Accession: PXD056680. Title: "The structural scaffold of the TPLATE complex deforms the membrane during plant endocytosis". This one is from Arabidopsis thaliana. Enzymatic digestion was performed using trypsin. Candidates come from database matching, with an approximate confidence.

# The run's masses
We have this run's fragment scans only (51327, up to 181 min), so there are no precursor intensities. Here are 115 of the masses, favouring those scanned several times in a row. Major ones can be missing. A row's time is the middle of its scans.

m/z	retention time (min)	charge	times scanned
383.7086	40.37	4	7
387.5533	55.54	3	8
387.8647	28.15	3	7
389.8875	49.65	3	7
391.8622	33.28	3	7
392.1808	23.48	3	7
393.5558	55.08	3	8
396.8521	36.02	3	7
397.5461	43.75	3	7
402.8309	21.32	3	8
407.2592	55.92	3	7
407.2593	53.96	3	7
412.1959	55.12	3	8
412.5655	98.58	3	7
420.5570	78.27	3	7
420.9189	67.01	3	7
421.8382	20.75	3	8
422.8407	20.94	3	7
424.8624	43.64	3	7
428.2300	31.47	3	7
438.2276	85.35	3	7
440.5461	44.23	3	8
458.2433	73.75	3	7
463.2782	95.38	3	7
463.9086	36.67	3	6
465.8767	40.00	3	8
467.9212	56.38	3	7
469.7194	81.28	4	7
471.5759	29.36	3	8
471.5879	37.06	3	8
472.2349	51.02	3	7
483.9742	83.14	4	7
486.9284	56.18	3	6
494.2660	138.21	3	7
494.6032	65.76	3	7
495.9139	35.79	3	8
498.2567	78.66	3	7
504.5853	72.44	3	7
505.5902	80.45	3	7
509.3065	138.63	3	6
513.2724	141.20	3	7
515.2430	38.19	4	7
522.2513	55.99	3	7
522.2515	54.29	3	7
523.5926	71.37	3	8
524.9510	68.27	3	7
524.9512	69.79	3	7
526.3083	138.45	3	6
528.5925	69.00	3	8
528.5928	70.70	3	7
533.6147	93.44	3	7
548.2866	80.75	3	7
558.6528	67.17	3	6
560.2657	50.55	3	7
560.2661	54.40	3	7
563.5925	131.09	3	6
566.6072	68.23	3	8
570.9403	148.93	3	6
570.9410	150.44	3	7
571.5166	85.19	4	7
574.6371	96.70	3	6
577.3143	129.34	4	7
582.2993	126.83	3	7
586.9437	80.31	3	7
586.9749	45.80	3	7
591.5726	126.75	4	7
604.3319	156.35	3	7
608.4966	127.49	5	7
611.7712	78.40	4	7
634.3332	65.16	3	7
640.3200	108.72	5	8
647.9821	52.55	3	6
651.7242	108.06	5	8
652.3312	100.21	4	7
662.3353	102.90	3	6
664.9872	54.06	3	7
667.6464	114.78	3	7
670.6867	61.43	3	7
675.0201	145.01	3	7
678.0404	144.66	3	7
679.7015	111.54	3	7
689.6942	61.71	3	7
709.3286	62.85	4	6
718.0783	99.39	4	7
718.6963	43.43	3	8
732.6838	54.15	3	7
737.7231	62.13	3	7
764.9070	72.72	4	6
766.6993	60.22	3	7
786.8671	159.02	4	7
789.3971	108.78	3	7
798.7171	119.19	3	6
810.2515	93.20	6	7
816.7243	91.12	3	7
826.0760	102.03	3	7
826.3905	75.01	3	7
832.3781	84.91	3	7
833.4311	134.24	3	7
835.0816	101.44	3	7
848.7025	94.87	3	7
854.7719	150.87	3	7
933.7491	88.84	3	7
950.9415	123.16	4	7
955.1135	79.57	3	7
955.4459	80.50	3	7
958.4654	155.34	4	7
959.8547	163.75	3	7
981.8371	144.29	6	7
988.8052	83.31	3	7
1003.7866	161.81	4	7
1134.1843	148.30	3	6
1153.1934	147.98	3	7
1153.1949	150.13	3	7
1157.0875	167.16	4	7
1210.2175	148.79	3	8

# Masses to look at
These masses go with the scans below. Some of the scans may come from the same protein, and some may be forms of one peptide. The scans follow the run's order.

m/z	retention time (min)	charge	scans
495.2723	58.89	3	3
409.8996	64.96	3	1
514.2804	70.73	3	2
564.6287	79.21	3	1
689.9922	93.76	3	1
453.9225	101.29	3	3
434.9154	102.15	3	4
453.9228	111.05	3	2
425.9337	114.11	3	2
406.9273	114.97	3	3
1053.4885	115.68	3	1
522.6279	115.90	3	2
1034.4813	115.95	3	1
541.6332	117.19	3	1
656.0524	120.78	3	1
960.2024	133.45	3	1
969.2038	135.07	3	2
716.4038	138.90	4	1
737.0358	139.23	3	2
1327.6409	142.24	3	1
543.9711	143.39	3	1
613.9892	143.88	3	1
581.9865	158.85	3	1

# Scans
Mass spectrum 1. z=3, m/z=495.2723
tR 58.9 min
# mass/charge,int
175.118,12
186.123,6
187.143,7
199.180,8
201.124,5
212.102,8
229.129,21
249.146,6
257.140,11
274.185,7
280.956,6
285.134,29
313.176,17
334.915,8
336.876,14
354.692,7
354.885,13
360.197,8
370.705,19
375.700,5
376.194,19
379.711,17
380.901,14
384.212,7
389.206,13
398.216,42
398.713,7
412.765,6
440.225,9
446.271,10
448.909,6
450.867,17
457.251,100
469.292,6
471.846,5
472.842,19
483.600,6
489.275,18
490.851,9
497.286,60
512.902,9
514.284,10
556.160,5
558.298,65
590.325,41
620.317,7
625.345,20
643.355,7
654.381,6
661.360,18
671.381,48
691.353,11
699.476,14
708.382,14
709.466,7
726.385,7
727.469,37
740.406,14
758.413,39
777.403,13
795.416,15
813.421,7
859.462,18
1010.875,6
Fragment annotation: 175.12 -> y1, 360.20 -> y3, 457.25 -> y4, 229.13 -> y4²⁺, 558.30 -> y5, 671.38 -> y6, 758.41 -> y7, 379.71 -> y7²⁺, 859.46 -> y8, 285.13 -> b2, 398.22 -> b3, 497.29 -> b4, 249.15 -> b4²⁺, 625.35 -> b5, 313.18 -> b5²⁺, 726.39 -> b6, 813.42 -> b7, 514.28 -> b9²⁺, 440.23 -> y4-NH3, 740.41 -> y7-H2O, 370.71 -> y7-H2O²⁺, 708.38 -> b6-H2O, 354.69 -> b6-H2O²⁺, 795.42 -> b7-H2O, 257.14 -> a2, 469.29 -> a4, 201.12 -> int(SL), 212.10 -> int(PN)
Candidate sequences:
1. HFIVQTSLTPNAR - confident, 99%

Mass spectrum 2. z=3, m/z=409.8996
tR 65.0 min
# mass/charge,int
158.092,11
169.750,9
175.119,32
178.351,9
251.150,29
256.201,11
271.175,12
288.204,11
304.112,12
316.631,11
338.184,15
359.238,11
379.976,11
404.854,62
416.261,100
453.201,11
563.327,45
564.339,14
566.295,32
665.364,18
Fragment annotation: 175.12 -> y1, 288.20 -> y2, 359.24 -> y3, 416.26 -> y4, 563.33 -> y5, 251.15 -> b2, 338.18 -> b3, 566.30 -> b5, 665.36 -> b6, 158.09 -> y1-NH3, 271.18 -> y2-NH3
Candidate sequences:
1. IHSVEVFGAIR - confident, 99%

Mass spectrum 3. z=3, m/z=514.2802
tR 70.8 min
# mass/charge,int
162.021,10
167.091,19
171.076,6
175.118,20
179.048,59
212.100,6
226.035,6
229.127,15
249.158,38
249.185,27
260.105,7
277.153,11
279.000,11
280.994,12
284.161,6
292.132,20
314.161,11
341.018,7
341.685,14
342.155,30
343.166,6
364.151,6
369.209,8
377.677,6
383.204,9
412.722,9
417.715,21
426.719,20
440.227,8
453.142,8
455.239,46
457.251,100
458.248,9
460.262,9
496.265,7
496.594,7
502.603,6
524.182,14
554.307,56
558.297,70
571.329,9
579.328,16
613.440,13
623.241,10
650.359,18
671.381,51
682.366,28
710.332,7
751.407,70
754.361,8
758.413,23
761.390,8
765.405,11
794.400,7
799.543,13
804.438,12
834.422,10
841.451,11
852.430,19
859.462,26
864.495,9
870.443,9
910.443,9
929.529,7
Against scan 1, this peptide measures about 57.02 Da heavier. Recurring here: scan 1's y1, y4, y4²⁺, y5, y6, y7 and y8. Moved by the same mass, divided by the ion's charge: that scan's b2 to 342.16, b3 to 455.24, b4 to 554.31, b5 to 682.37, b5²⁺ to 341.69.
Fragment annotation: 175.12 -> y1, 457.25 -> y4, 229.13 -> y4²⁺, 558.30 -> y5, 671.38 -> y6, 758.41 -> y7, 859.46 -> y8, 342.16 -> b2, 455.24 -> b3, 554.31 -> b4, 682.37 -> b5, 341.69 -> b5²⁺, 870.44 -> b7, 440.23 -> y4-NH3, 841.45 -> y8-H2O, 765.41 -> b6-H2O, 383.20 -> b6-H2O²⁺, 852.43 -> b7-H2O, 426.72 -> b7-H2O²⁺, 167.09 -> a1, 314.16 -> a2
Candidate sequences:
1. H(+57.02)FIVQTSLTPNAR - tentative, 50%
2. (+57.02)-HFIVQTSLTPNAR - doubtful, 20%
Positional isomers that this scan does not fully resolve.

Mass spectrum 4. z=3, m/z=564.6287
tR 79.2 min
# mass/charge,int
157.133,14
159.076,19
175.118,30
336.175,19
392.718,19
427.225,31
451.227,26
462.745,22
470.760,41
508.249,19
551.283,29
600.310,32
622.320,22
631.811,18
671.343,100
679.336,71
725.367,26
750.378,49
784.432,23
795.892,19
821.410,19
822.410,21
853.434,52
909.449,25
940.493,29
Fragment annotation: 551.28 -> y5, 622.32 -> y6, 679.34 -> y7, 750.38 -> y8, 821.41 -> y9, 600.31 -> b6, 671.34 -> b7, 336.18 -> b7²⁺, 784.43 -> b8, 392.72 -> b8²⁺, 427.23 -> b9-H2O²⁺, 462.75 -> b10-H2O²⁺, 159.08 -> int(AS)
Candidate sequences:
1. RN(+0.98)GASLAISAAGAFDAAK - fairly confident, 85%

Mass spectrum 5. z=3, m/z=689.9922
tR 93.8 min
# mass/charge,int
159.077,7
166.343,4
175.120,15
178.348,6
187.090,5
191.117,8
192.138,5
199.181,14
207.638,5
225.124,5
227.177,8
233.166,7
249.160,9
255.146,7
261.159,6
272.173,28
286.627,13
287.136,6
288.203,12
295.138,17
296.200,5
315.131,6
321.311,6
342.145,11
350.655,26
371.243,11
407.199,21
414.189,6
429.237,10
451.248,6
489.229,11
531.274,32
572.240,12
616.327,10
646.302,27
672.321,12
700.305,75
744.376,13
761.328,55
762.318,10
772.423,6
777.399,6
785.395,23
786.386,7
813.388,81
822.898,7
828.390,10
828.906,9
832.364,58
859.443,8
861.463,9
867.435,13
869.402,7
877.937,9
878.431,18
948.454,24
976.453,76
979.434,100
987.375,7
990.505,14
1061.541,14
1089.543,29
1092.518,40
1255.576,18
Fragment annotation: 175.12 -> y1, 272.17 -> y2, 371.24 -> y3, 531.27 -> y4, 646.30 -> y5, 761.33 -> y6, 832.36 -> y7, 979.43 -> y8, 1092.52 -> y9, 1255.58 -> y10, 572.24 -> b4, 286.63 -> b4²⁺, 700.31 -> b5, 350.66 -> b5²⁺, 813.39 -> b6, 407.20 -> b6²⁺, 976.45 -> b7, 1089.54 -> b8, 255.15 -> y2-NH3, 342.15 -> b5-NH3²⁺, 785.40 -> a6, 948.45 -> a7, 1061.54 -> a8, 233.17 -> int(IF-CO), 261.16 -> int(IF)
Candidate sequences:
1. (+57.02)-RDENQLYIFADDC(+57.02)VPR - tentative, 50%
2. RDE(+57.02)NQLYIFADDC(+57.02)VPR - doubtful, 15%
3. RD(+57.02)ENQLYIFADDC(+57.02)VPR - doubtful, 5%
Positional isomers that this scan does not fully resolve.

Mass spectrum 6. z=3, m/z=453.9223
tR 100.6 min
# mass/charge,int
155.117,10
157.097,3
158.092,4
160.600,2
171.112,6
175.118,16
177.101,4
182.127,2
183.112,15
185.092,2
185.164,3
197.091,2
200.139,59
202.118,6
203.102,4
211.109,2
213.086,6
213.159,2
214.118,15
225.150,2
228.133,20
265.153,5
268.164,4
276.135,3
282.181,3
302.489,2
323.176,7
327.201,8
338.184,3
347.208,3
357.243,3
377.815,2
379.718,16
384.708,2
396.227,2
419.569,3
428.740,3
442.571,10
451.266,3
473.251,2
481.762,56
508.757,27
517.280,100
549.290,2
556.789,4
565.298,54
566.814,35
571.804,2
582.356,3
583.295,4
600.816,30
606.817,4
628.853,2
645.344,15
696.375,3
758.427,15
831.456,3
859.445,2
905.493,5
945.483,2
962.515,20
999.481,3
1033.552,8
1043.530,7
Fragment annotation: 175.12 -> y1, 338.18 -> y2, 451.27 -> y3, 645.34 -> y4, 323.18 -> y4²⁺, 758.43 -> y5, 379.72 -> y5²⁺, 905.49 -> y6, 962.52 -> y7, 481.76 -> y7²⁺, 1033.55 -> y8, 517.28 -> y8²⁺, 566.81 -> y9²⁺, 228.13 -> b2, 327.20 -> b3, 158.09 -> y1-NH3, 945.48 -> y7-NH3, 473.25 -> y7-NH3²⁺, 211.11 -> b2-NH3, 200.14 -> a2, 171.11 -> int(VA), 185.16 -> int(LV-CO), 213.16 -> int(LV), 276.14 -> int(AGF)
Candidate sequences:
1. NLVAGFIH(+57.02)IYR - fairly confident, 90%

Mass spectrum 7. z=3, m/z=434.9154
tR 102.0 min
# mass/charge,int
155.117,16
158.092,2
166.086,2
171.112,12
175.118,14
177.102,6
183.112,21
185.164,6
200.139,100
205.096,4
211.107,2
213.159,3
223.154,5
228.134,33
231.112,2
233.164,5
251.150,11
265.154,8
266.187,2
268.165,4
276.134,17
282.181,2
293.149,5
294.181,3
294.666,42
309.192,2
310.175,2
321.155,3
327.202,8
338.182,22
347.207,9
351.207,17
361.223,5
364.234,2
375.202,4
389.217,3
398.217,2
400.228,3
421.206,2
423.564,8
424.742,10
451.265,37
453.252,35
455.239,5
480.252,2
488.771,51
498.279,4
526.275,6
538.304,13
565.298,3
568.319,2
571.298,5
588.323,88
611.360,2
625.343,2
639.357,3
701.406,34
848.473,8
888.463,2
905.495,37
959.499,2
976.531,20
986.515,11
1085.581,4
Against scan 6, this peptide measures about 57.02 Da lighter. The peaks in common include scan 6's b2, b3, y1, y2 and y3. Shifted by that mass, divided by the ion's charge: scan 6's y4 to 588.32, y4²⁺ to 294.67, y5 to 701.41, y5²⁺ to 351.21, y6 to 848.47.
Fragment annotation: 175.12 -> y1, 338.18 -> y2, 451.27 -> y3, 588.32 -> y4, 294.67 -> y4²⁺, 701.41 -> y5, 351.21 -> y5²⁺, 848.47 -> y6, 424.74 -> y6²⁺, 905.50 -> y7, 453.25 -> y7²⁺, 976.53 -> y8, 488.77 -> y8²⁺, 538.30 -> y9²⁺, 228.13 -> b2, 327.20 -> b3, 158.09 -> y1-NH3, 321.16 -> y2-NH3, 571.30 -> y4-NH3, 888.46 -> y7-NH3, 959.50 -> y8-NH3, 211.11 -> b2-NH3, 309.19 -> b3-H2O, 310.18 -> b3-NH3, 200.14 -> a2, 171.11 -> int(VA), 177.10 -> int(GF-CO), 185.16 -> int(LV-CO), 205.10 -> int(GF), 213.16 -> int(LV), 223.15 -> int(IH-CO), 251.15 -> int(IH), 276.13 -> int(AGF), 364.23 -> int(IHI), 375.20 -> int(VAGF), 389.22 -> int(AGFI), 398.22 -> int(FIH), 455.24 -> int(GFIH)
Candidate sequences:
1. NLVAGFIHIYR - confident, 99%

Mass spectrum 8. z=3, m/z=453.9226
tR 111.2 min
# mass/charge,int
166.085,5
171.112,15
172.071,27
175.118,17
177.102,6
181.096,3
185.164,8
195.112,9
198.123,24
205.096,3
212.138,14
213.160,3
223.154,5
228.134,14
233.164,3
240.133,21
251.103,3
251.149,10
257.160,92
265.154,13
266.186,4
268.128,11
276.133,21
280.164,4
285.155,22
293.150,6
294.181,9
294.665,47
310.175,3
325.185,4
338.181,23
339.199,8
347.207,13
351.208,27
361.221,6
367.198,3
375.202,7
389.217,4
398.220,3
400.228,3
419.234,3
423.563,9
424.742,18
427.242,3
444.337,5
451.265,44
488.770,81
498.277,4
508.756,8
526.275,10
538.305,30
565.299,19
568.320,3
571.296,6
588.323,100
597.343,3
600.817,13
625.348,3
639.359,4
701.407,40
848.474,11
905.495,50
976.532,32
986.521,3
The same precursor as scan 6, but 11 min later. A modification may sit on another residue here, which would move the fragments between the two sites. Shared peaks include that scan's y1, y2 and y3.
Fragment annotation: 175.12 -> y1, 338.18 -> y2, 451.27 -> y3, 588.32 -> y4, 294.67 -> y4²⁺, 701.41 -> y5, 351.21 -> y5²⁺, 848.47 -> y6, 424.74 -> y6²⁺, 905.50 -> y7, 976.53 -> y8, 488.77 -> y8²⁺, 538.31 -> y9²⁺, 172.07 -> b1, 285.16 -> b2, 571.30 -> y4-NH3, 268.13 -> b2-NH3, 367.20 -> b3-NH3, 257.16 -> a2, 171.11 -> int(VA), 177.10 -> int(GF-CO), 185.16 -> int(LV-CO), 205.10 -> int(GF), 213.16 -> int(LV), 223.15 -> int(IH-CO), 228.13 -> int(VAG), 251.15 -> int(IH), 276.13 -> int(AGF), 375.20 -> int(VAGF), 389.22 -> int(AGFI), 398.22 -> int(FIH)
Candidate sequences:
1. (+57.02)-NLVAGFIHIYR - fairly confident, 85%

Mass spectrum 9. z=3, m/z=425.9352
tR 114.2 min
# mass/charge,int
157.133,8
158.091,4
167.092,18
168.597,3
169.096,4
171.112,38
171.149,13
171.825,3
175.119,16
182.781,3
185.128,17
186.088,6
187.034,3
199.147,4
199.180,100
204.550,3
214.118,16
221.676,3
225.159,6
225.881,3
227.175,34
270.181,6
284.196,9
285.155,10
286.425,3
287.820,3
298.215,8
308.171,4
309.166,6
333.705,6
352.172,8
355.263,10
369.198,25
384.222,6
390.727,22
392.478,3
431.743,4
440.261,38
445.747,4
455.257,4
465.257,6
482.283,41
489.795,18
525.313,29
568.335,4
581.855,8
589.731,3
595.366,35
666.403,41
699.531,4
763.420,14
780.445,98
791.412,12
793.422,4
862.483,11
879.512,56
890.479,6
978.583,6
Fragment annotation: 175.12 -> y1, 369.20 -> y2, 482.28 -> y3, 595.37 -> y4, 666.40 -> y5, 333.71 -> y5²⁺, 780.45 -> y6, 390.73 -> y6²⁺, 879.51 -> y7, 440.26 -> y7²⁺, 978.58 -> y8, 489.80 -> y8²⁺, 525.31 -> y9²⁺, 581.86 -> y10²⁺, 227.18 -> b2, 298.22 -> b3, 158.09 -> y1-NH3, 352.17 -> y2-NH3, 465.26 -> y3-NH3, 763.42 -> y6-NH3, 862.48 -> y7-NH3, 431.74 -> y7-NH3²⁺, 199.18 -> a2, 157.13 -> int(LA-CO), 171.11 -> int(AV), 185.13 -> int(LA), 186.09 -> int(NA), 214.12 -> int(VN), 270.18 -> int(AVV), 284.20 -> int(LAV), 285.16 -> int(VNA), 308.17 -> int(LH(+57.02)), 384.22 -> int(AVVN)
Candidate sequences:
1. LLAVVNALLH(+57.02)R - fairly confident, 90%

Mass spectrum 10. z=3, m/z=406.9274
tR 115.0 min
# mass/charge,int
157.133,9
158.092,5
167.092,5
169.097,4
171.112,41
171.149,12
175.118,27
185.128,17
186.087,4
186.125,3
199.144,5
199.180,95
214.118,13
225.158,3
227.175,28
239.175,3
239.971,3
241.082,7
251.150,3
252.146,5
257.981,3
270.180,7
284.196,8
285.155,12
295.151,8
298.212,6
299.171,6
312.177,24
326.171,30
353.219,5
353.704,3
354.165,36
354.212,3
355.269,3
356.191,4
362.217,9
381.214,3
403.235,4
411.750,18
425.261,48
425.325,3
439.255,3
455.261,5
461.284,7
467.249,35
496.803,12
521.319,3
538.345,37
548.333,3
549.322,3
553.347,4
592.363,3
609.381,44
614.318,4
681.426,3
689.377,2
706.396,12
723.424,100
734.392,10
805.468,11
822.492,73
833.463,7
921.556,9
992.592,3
Against scan 9, the neutral mass is about 57.02 Da lighter. Recurring here: scan 9's b2, b3 and y1. Moved by the same mass: that scan's y2 to 312.18, y3 to 425.26, y4 to 538.35, y5 to 609.38, y6 to 723.42.
Fragment annotation: 175.12 -> y1, 312.18 -> y2, 425.26 -> y3, 538.35 -> y4, 609.38 -> y5, 723.42 -> y6, 362.22 -> y6²⁺, 822.49 -> y7, 411.75 -> y7²⁺, 921.56 -> y8, 461.28 -> y8²⁺, 992.59 -> y9, 496.80 -> y9²⁺, 553.35 -> y10²⁺, 227.18 -> b2, 298.21 -> b3, 681.43 -> b7, 158.09 -> y1-NH3, 295.15 -> y2-NH3, 521.32 -> y4-NH3, 706.40 -> y6-NH3, 353.70 -> y6-NH3²⁺, 805.47 -> y7-NH3, 403.24 -> y7-NH3²⁺, 199.18 -> a2, 157.13 -> int(LA-CO), 171.11 -> int(AV), 171.15 -> int(VV-CO), 185.13 -> int(LA), 186.09 -> int(NA), 186.13 -> int(VN-CO), 199.14 -> int(VV), 214.12 -> int(VN), 251.15 -> int(LH), 270.18 -> int(AVV), 284.20 -> int(LAV), 285.16 -> int(VNA), 299.17 -> int(NAL)
Candidate sequences:
1. LLAVVNALLHR - confident, 99%

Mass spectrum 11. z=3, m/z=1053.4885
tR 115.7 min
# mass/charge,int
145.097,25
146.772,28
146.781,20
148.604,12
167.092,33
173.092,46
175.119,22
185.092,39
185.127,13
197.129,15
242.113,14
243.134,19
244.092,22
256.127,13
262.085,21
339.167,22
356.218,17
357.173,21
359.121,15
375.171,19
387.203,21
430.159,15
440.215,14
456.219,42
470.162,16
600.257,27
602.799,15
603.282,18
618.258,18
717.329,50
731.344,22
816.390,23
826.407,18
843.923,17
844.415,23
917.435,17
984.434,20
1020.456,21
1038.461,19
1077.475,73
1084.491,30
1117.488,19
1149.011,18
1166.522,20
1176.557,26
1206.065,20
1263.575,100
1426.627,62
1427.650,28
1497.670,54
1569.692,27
Fragment annotation: 456.22 -> y3, 603.28 -> y4, 717.33 -> y5, 816.39 -> y6, 917.44 -> y7, 1077.48 -> y8, 1176.56 -> y9, 1263.58 -> y10, 1426.63 -> y11, 1497.67 -> y12, 1084.49 -> y18²⁺, 1149.01 -> y19²⁺, 173.09 -> b2, 256.13 -> b3-H2O, 357.17 -> b4-H2O, 618.26 -> b6-H2O, 731.34 -> b7-H2O, 844.42 -> b8-H2O, 145.10 -> a2, 243.13 -> int(LE), 244.09 -> int(QD), 262.09 -> int(TC(+57.02)), 356.22 -> int(LLE), 359.12 -> int(DNE), 375.17 -> int(TC(+57.02)L), 387.20 -> int(C(+57.02)LL)
Candidate sequences:
1. TATTTC(+57.02)LLELQDNEAAYSVC(+57.02)TVNFH(+57.02)DK - leaning, 65%
2. TATTTC(+57.02)LLELQDNEAAYSVC(+57.02)TVNFHD(+57.02)K - doubtful, 5%
Positional isomers that this scan does not fully resolve.

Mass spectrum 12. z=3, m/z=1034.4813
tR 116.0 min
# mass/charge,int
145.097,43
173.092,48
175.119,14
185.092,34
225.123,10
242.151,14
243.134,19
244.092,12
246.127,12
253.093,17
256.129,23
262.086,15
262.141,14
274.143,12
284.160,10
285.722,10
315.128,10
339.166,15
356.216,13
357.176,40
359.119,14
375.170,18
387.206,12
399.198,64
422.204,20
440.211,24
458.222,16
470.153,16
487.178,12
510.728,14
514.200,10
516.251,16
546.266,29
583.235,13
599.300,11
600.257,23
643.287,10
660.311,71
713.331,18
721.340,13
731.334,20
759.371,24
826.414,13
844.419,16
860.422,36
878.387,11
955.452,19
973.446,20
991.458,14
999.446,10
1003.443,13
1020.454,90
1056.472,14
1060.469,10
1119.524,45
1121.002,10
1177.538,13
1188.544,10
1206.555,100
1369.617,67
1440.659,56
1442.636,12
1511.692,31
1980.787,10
Fragment annotation: 262.14 -> y2, 399.20 -> y3, 546.27 -> y4, 660.31 -> y5, 759.37 -> y6, 860.42 -> y7, 1020.45 -> y8, 510.73 -> y8²⁺, 1119.52 -> y9, 1206.56 -> y10, 1369.62 -> y11, 1440.66 -> y12, 1511.69 -> y13, 999.45 -> y17²⁺, 173.09 -> b2, 274.14 -> b3, 991.46 -> b9, 643.29 -> y5-NH3, 422.20 -> y7-NH3²⁺, 1003.44 -> y8-NH3, 1188.54 -> y10-H2O, 256.13 -> b3-H2O, 357.18 -> b4-H2O, 458.22 -> b5-H2O, 731.33 -> b7-H2O, 844.42 -> b8-H2O, 145.10 -> a2, 225.12 -> int(LE-H2O), 242.15 -> int(LQ), 243.13 -> int(LE), 244.09 -> int(QD), 253.09 -> int(HD), 262.09 -> int(TC(+57.02)), 315.13 -> int(NEA), 356.22 -> int(LLE), 359.12 -> int(DNE), 375.17 -> int(TC(+57.02)L), 387.21 -> int(C(+57.02)LL), 487.18 -> int(QDNE), 514.20 -> int(NFHD), 516.25 -> int(C(+57.02)LLE)
Candidate sequences:
1. TATTTC(+57.02)LLELQDNEAAYSVC(+57.02)TVNFHDK - confident, 99%

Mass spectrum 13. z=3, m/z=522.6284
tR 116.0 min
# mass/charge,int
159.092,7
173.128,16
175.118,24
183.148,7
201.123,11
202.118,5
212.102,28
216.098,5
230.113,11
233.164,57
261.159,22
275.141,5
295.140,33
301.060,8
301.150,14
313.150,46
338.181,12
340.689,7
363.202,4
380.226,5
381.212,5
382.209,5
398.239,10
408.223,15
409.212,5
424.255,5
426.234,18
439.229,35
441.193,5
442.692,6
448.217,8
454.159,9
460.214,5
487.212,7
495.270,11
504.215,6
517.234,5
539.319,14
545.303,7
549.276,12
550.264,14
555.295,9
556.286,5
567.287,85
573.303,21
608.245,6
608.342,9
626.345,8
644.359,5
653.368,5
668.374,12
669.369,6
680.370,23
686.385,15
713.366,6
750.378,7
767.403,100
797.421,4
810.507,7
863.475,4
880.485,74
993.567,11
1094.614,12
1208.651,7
Fragment annotation: 175.12 -> y1, 338.18 -> y2, 439.23 -> y3, 567.29 -> y4, 680.37 -> y5, 340.69 -> y5²⁺, 767.40 -> y6, 880.49 -> y7, 993.57 -> y8, 1094.61 -> y9, 1208.65 -> y10, 261.16 -> b2, 573.30 -> b5, 686.39 -> b6, 549.28 -> y4-H2O, 550.26 -> y4-NH3, 275.14 -> y4-H2O²⁺, 750.38 -> y6-NH3, 644.36 -> y11-H2O²⁺, 555.30 -> b5-H2O, 668.37 -> b6-H2O, 233.16 -> a2, 545.30 -> a5, 173.13 -> int(IS-CO), 201.12 -> int(IS), 202.12 -> int(QT-CO), 212.10 -> int(PN), 216.10 -> int(NT), 230.11 -> int(QT), 295.14 -> int(PNT-H2O), 313.15 -> int(PNT), 426.23 -> int(PNTI), 539.32 -> int(PNTII), 626.35 -> int(PNTIIS)
Candidate sequences:
1. LFPNTIISIQTYR - confident, 99%

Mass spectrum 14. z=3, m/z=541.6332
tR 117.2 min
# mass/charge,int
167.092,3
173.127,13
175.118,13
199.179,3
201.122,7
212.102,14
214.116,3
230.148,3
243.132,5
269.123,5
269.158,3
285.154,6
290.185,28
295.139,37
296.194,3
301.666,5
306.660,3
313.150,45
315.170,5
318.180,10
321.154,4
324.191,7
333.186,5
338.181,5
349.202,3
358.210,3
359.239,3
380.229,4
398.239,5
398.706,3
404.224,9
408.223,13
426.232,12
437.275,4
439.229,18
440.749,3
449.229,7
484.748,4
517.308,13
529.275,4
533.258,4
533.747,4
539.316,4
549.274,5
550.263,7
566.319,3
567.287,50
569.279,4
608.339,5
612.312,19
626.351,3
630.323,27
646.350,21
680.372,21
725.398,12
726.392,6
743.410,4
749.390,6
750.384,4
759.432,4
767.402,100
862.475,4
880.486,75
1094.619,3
Compared with scan 13, this peptide measures about 57.01 Da heavier. Recurring here: scan 13's y1, y2, y3, y4, y5, y6, y7 and y9. Shifted by that mass: that scan's b2 to 318.18, b5 to 630.32, b6 to 743.41.
Fragment annotation: 175.12 -> y1, 338.18 -> y2, 439.23 -> y3, 567.29 -> y4, 680.37 -> y5, 767.40 -> y6, 880.49 -> y7, 440.75 -> y7²⁺, 1094.62 -> y9, 318.18 -> b2, 529.28 -> b4, 630.32 -> b5, 743.41 -> b6, 321.15 -> y2-NH3, 549.27 -> y4-H2O, 550.26 -> y4-NH3, 749.39 -> y6-H2O, 750.38 -> y6-NH3, 862.48 -> y7-H2O, 612.31 -> b5-H2O, 725.40 -> b6-H2O, 290.19 -> a2, 173.13 -> int(IS-CO), 201.12 -> int(IS), 212.10 -> int(PN), 295.14 -> int(PNT-H2O), 313.15 -> int(PNT), 426.23 -> int(PNTI), 539.32 -> int(PNTII), 626.35 -> int(PNTIIS)
Candidate sequences:
1. (+57.02)-LFPNTIISIQTYR - leaning, 75%

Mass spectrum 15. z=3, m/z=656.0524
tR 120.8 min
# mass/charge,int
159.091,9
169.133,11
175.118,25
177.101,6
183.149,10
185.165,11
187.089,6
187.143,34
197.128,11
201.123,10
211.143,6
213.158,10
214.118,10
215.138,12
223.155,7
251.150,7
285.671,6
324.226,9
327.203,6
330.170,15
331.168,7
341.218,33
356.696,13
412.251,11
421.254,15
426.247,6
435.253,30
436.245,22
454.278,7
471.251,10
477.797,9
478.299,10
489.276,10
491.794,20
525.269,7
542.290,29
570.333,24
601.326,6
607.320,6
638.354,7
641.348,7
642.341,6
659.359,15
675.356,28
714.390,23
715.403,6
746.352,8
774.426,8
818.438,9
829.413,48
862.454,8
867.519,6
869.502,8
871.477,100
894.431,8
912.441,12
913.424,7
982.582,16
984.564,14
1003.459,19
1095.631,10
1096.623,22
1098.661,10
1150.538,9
Fragment annotation: 175.12 -> y1, 489.28 -> y4, 675.36 -> y5, 774.43 -> y6, 871.48 -> y7, 436.25 -> y7²⁺, 984.56 -> y8, 251.15 -> b2, 421.25 -> b4, 659.36 -> b6, 869.50 -> b8, 435.25 -> b8²⁺, 982.58 -> b9, 491.79 -> b9²⁺, 641.35 -> b6-H2O, 426.25 -> b8-H2O²⁺, 223.16 -> a2, 324.23 -> int(PII), 159.09 -> imm W
Candidate sequences:
1. HLGLHTPIIIPVWSQVR - tentative, 50%
2. HIGIHTPIIIPVWSQVR - tentative, 50%
I/L variants: identical fragment masses.

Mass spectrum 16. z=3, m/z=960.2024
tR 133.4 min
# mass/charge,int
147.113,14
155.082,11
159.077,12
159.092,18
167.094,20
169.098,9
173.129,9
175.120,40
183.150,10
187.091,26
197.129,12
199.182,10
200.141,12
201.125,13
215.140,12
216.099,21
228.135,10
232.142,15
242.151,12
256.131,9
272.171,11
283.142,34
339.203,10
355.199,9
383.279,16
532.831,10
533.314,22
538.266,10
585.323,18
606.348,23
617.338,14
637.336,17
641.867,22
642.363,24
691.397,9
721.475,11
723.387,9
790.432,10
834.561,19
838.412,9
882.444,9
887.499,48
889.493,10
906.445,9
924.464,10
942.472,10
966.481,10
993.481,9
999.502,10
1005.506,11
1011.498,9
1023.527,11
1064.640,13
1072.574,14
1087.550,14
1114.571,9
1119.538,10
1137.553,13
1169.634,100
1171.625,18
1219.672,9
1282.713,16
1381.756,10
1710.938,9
Fragment annotation: 147.11 -> y1, 533.31 -> y4, 790.43 -> y7, 887.50 -> y8, 1072.57 -> y10, 1169.63 -> y11, 585.32 -> y11²⁺, 1171.63 -> y22²⁺, 383.28 -> b3, 721.48 -> b7, 834.56 -> b8, 1064.64 -> b10, 532.83 -> b10²⁺, 606.35 -> b11²⁺, 1282.71 -> b12, 641.87 -> b12²⁺, 691.40 -> b13²⁺, 199.18 -> a2, 155.08 -> int(PG), 159.08 -> int(SA), 173.13 -> int(TV-CO), 197.13 -> int(IT-H2O), 201.13 -> int(TV), 215.14 -> int(IT), 216.10 -> int(SQ), 242.15 -> int(QL), 256.13 -> int(PSA), 283.14 -> int(PGQ), 339.20 -> int(QLP), 355.20 -> int(PSAV), 538.27 -> int(PGQPSA), 159.09 -> imm W, 642.36 -> b12²⁺+i
Candidate sequences:
1. ILRPGLAITEM(+15.99)AVSQLPGQPSAVWTVK - confident, 99%

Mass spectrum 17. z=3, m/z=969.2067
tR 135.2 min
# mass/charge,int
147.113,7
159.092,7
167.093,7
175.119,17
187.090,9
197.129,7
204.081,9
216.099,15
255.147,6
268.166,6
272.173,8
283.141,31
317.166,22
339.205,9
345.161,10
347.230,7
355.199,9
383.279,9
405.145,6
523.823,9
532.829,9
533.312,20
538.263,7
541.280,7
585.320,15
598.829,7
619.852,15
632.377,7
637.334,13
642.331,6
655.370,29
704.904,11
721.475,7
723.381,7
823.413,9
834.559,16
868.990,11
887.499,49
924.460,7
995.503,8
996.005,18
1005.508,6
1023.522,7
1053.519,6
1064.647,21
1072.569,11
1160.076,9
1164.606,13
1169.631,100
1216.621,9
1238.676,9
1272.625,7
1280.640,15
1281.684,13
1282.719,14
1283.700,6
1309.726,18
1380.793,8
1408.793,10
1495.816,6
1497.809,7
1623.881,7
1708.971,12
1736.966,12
Fragment annotation: nothing assigned
Candidate sequences: no peptide assigned

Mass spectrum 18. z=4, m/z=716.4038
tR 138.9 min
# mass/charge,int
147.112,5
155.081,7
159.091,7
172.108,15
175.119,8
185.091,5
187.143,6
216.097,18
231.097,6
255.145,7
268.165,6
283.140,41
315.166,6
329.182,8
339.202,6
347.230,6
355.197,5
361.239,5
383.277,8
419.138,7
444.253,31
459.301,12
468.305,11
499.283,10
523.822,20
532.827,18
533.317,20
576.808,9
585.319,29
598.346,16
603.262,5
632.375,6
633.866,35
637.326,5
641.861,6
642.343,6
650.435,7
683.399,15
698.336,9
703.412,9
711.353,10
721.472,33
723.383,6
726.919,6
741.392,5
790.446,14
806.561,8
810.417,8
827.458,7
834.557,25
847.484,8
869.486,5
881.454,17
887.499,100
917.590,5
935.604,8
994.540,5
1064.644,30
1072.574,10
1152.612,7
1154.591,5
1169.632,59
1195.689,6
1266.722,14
Compared with scan 16, this peptide measures about 16.00 Da lighter. Shared peaks include that scan's b10, b10²⁺, y1, y7, y8, y10, y11 and y11²⁺. Shifted by that mass, divided by the ion's charge: that scan's b11²⁺ to 598.35, b12 to 1266.72, b12²⁺ to 633.87, b13²⁺ to 683.40.
Fragment annotation: 147.11 -> y1, 347.23 -> y3, 632.38 -> y5, 703.41 -> y6, 790.45 -> y7, 887.50 -> y8, 444.25 -> y8²⁺, 1072.57 -> y10, 1169.63 -> y11, 585.32 -> y11²⁺, 641.86 -> y12²⁺, 383.28 -> b3, 650.44 -> b6, 721.47 -> b7, 361.24 -> b7²⁺, 834.56 -> b8, 935.60 -> b9, 468.31 -> b9²⁺, 1064.64 -> b10, 532.83 -> b10²⁺, 1195.69 -> b11, 598.35 -> b11²⁺, 1266.72 -> b12, 633.87 -> b12²⁺, 683.40 -> b13²⁺, 726.92 -> b14²⁺, 847.48 -> b16²⁺, 869.49 -> y8-H2O, 1152.61 -> y11-NH3, 576.81 -> y11-NH3²⁺, 917.59 -> b9-H2O, 459.30 -> b9-H2O²⁺, 523.82 -> b10-H2O²⁺, 806.56 -> a8, 155.08 -> int(PG), 185.09 -> int(PS), 216.10 -> int(SQ), 231.10 -> int(TE), 268.17 -> int(PGL), 283.14 -> int(PGQ), 315.17 -> int(VSQ), 329.18 -> int(SQL), 339.20 -> int(QLP), 355.20 -> int(PSAV), 159.09 -> imm W
Candidate sequences:
1. ILRPGLAITEMAVSQLPGQPSAVWTVK - confident, 99%

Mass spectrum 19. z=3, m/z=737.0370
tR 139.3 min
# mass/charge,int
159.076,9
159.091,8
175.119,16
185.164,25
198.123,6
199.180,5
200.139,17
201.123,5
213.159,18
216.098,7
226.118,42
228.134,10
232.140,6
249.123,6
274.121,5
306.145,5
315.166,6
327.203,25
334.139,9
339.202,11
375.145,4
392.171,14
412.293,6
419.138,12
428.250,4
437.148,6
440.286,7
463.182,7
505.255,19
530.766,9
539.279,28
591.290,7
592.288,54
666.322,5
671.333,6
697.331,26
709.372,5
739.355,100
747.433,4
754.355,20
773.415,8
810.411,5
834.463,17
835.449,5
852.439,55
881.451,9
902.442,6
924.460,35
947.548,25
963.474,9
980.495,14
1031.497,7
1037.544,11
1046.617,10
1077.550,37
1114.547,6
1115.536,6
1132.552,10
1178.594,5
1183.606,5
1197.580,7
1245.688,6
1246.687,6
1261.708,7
Fragment annotation: 175.12 -> y1, 232.14 -> y2, 392.17 -> y3, 505.26 -> y4, 592.29 -> y5, 739.36 -> y6, 852.44 -> y7, 980.50 -> y8, 1077.55 -> y9, 539.28 -> y9²⁺, 1178.59 -> y10, 666.32 -> y16³⁺, 213.16 -> b2, 327.20 -> b3, 440.29 -> b4, 773.42 -> b6, 1031.50 -> b8, 1132.55 -> b9, 375.15 -> y3-NH3, 963.47 -> y8-NH3, 530.77 -> y9-NH3²⁺, 1114.55 -> b9-H2O, 185.16 -> a2, 412.29 -> a4, 198.12 -> int(PQ-CO), 200.14 -> int(LN-CO), 201.12 -> int(SL), 226.12 -> int(PQ), 228.13 -> int(LN), 274.12 -> int(LC(+57.02)), 306.15 -> int(FE(+57.02)-CO), 334.14 -> int(FE(+57.02)), 339.20 -> int(PQI), 463.18 -> int(FE(+57.02)E)
Candidate sequences:
1. VLNIFE(+57.02)EETPQIFSLC(+57.02)GR - tentative, 55%
2. VLNIFEEE(+57.02)TPQIFSLC(+57.02)GR - doubtful, 10%
3. VLNIFEE(+57.02)ETPQIFSLC(+57.02)GR - doubtful, 10%
Positional isomers that this scan does not fully resolve.

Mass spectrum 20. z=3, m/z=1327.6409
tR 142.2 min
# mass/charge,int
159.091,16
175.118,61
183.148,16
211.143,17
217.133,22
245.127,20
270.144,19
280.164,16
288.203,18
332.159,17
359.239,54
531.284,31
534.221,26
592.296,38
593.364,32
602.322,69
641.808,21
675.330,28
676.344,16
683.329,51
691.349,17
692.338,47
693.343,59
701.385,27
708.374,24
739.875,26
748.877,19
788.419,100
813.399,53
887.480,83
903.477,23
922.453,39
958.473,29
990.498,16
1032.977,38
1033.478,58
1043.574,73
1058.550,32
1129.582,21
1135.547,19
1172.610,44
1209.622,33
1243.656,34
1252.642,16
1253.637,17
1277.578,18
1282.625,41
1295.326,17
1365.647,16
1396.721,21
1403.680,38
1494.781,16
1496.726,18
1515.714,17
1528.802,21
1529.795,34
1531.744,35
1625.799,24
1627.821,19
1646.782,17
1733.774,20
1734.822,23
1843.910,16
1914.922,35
Fragment annotation: 175.12 -> y1, 288.20 -> y2, 359.24 -> y3, 531.28 -> y5, 602.32 -> y6, 701.39 -> y7, 788.42 -> y8, 887.48 -> y9, 1043.57 -> y11, 1172.61 -> y12, 1243.66 -> y13, 1403.68 -> y14, 1531.74 -> y15, 1646.78 -> y16, 1733.77 -> y17, 1032.98 -> y20²⁺, 592.30 -> b5, 693.34 -> b6, 903.48 -> b8, 990.50 -> b9, 1282.63 -> b11, 641.81 -> b11²⁺, 692.34 -> b12²⁺, 1496.73 -> b13, 748.88 -> b13²⁺, 1625.80 -> b14, 813.40 -> b14²⁺, 1843.91 -> b16, 922.45 -> b16²⁺, 1914.92 -> b17, 675.33 -> b6-H2O, 1135.55 -> b10-H2O, 1365.65 -> b12-H2O, 683.33 -> b12-H2O²⁺, 739.88 -> b13-H2O²⁺, 183.15 -> int(PL-CO), 211.14 -> int(PL), 217.13 -> int(PF-CO), 245.13 -> int(PF), 332.16 -> int(PFS), 1033.48 -> y20²⁺+i
Candidate sequences:
1. GHFHLTPLSYETLEFAAPFSSDQC(+57.02)AEGVVSVAGDALR picked at isotope +2 - confident, 99%

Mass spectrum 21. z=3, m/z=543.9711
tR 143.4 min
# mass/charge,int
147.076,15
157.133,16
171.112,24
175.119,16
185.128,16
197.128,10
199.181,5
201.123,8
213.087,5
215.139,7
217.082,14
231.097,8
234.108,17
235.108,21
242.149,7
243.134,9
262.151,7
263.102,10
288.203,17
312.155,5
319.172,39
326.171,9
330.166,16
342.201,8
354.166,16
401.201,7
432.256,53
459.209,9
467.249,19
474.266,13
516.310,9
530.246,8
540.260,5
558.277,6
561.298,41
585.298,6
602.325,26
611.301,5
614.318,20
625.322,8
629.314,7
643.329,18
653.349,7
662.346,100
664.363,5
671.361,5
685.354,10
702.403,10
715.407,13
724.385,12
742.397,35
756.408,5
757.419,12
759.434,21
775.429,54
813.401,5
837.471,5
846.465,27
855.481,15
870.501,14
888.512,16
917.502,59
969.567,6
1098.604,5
Fragment annotation: 175.12 -> y1, 262.15 -> y2, 319.17 -> y3, 432.26 -> y4, 561.30 -> y5, 662.35 -> y6, 775.43 -> y7, 888.51 -> y8, 185.13 -> b2, 401.20 -> b4, 643.33 -> b6, 742.40 -> b7, 855.48 -> b8, 757.42 -> y7-H2O, 870.50 -> y8-H2O, 969.57 -> y9-H2O, 1098.60 -> y10-H2O, 671.36 -> y12-NH3²⁺, 625.32 -> b6-H2O, 724.39 -> b7-H2O, 837.47 -> b8-H2O, 157.13 -> a2, 171.11 -> int(IG), 197.13 -> int(LT-H2O), 213.09 -> int(TE-H2O), 215.14 -> int(LT), 217.08 -> int(SE), 231.10 -> int(TE), 243.13 -> int(EL), 312.16 -> int(SEL-H2O), 330.17 -> int(SEL), 342.20 -> int(LEV), 459.21 -> int(SELE)
Candidate sequences:
1. LASELEVLLTEIGSR - confident, 99%

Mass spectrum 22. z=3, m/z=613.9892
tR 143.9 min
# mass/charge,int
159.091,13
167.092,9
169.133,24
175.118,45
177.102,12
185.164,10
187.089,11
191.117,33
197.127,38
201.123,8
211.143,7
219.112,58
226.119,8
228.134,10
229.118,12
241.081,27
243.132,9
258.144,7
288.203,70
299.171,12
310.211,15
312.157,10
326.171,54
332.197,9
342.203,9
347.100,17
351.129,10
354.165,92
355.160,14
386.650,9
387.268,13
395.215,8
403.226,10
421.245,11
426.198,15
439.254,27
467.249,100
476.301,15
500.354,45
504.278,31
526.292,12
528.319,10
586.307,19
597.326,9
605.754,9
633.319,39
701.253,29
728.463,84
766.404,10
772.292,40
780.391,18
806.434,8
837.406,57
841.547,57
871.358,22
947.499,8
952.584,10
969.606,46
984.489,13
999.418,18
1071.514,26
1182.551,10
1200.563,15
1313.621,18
Fragment annotation: 175.12 -> y1, 288.20 -> y2, 387.27 -> y3, 500.35 -> y4, 728.46 -> y6, 841.55 -> y7, 969.61 -> y8, 347.10 -> b3, 701.25 -> b6, 772.29 -> b7, 871.36 -> b8, 999.42 -> b9, 952.58 -> y8-NH3, 476.30 -> y8-H2O²⁺, 299.17 -> int(AVQ), 342.20 -> int(ILD), 355.16 -> int(PQE), 426.20 -> int(PQEA)
Candidate sequences:
1. ADC(+57.02)PQEAVQILDIVLR - fairly confident, 90%
Likely also present: AFLPVIESFGFETDLR/3 at m/z 614.32, with 219.11 -> b2, 332.20 -> b3, 403.23 -> y3, 504.28 -> y4, 528.32 -> b5, 633.32 -> y5, 780.39 -> y6, 837.41 -> y7

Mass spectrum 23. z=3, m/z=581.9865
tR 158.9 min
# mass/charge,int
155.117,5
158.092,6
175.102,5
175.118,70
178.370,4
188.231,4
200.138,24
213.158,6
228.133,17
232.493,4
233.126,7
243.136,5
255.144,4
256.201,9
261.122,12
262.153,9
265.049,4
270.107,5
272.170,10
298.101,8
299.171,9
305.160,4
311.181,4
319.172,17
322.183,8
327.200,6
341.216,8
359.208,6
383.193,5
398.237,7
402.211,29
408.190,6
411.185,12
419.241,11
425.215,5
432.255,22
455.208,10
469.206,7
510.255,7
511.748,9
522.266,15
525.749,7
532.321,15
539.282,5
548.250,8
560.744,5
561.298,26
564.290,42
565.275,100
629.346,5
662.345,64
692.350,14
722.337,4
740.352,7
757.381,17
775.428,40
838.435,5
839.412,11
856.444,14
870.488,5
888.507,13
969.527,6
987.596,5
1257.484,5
Against scan 21, the neutral mass is about 114.05 Da heavier. Recurring here: that scan's y1, y2, y3, y4, y5, y6, y7 and y8. Shifted by that mass: that scan's b2 to 299.17 (b3 here), b6 to 757.38 (b7 here), b7 to 856.44 (b8 here), b8 to 969.53 (b9 here).
Fragment annotation: 175.12 -> y1, 262.15 -> y2, 319.17 -> y3, 432.26 -> y4, 561.30 -> y5, 662.35 -> y6, 775.43 -> y7, 888.51 -> y8, 987.60 -> y9, 228.13 -> b2, 299.17 -> b3, 757.38 -> b7, 856.44 -> b8, 969.53 -> b9, 158.09 -> y1-NH3, 870.49 -> y8-H2O, 740.35 -> b7-NH3, 838.44 -> b8-H2O, 839.41 -> b8-NH3, 200.14 -> a2, 213.16 -> int(VL), 243.14 -> int(EL)
Candidate sequences:
1. NLASELEVLLTEIGSR - confident, 99%

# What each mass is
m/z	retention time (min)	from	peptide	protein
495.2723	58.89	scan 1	HFIVQTSLTPNAR	TRA1A
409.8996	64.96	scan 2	IHSVEVFGAIR	SAP130A
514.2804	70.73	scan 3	H(+57.02)FIVQTSLTPNAR (uncertain)	TRA1A, if the peptide is right
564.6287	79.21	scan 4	RN(+0.98)GASLAISAAGAFDAAK	TRA1A
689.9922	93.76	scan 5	(+57.02)-RDENQLYIFADDC(+57.02)VPR (uncertain)	SAP130A, if the peptide is right
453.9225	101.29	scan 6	NLVAGFIH(+57.02)IYR	SAP130A
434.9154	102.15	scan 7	NLVAGFIHIYR	SAP130A
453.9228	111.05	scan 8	(+57.02)-NLVAGFIHIYR	SAP130A
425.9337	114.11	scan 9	LLAVVNALLH(+57.02)R	TRA1A
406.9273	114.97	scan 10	LLAVVNALLHR	TRA1A
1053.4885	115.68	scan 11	TATTTC(+57.02)LLELQDNEAAYSVC(+57.02)TVNFH(+57.02)DK (uncertain)	SAP130A, if the peptide is right
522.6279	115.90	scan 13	LFPNTIISIQTYR	SAP130A
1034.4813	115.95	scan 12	TATTTC(+57.02)LLELQDNEAAYSVC(+57.02)TVNFHDK	SAP130A
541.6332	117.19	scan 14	(+57.02)-LFPNTIISIQTYR (uncertain)	SAP130A, if the peptide is right
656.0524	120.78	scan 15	HLGLHTPIIIPVWSQVR (I or L uncertain)	TRA1A
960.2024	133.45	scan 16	ILRPGLAITEM(+15.99)AVSQLPGQPSAVWTVK	SAP130A
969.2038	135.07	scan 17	unlabelled	-
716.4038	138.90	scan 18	ILRPGLAITEMAVSQLPGQPSAVWTVK	SAP130A
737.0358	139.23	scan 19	VLNIFE(+57.02)EETPQIFSLC(+57.02)GR (uncertain)	SAP130A, if the peptide is right
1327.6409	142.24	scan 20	GHFHLTPLSYETLEFAAPFSSDQC(+57.02)AEGVVSVAGDALR picked at isotope +2	SAP130A
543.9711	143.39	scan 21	LASELEVLLTEIGSR	TRA1A
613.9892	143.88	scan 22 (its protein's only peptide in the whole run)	ADC(+57.02)PQEAVQILDIVLR	AGO10 (rests on one peptide)
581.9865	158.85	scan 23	NLASELEVLLTEIGSR	TRA1A

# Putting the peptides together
- Scans 1, 4, 9, 10, 15, 21 and 23: 6 peptides of Phosphatidylinositol 3-and 4-kinase family protein with FAT domain-containing protein (TRA1A, F4IPJ1). These scans cover residues 3293-3310, 3322-3337, 3346-3356, 3513-3525 and 3551-3567 of its 3858 residues. Scan 3 may belong here too.
- Scans 2, 6, 7, 8, 12, 13, 16, 18 and 20: 6 peptides of Spliceosome-associated protein 130 A (SAP130A, P0DKL4). These scans cover residues 52-62, 435-461, 722-758, 870-896, 917-927 and 983-995 of its 1214 residues. Scans 5, 11, 14 and 19 may belong here too.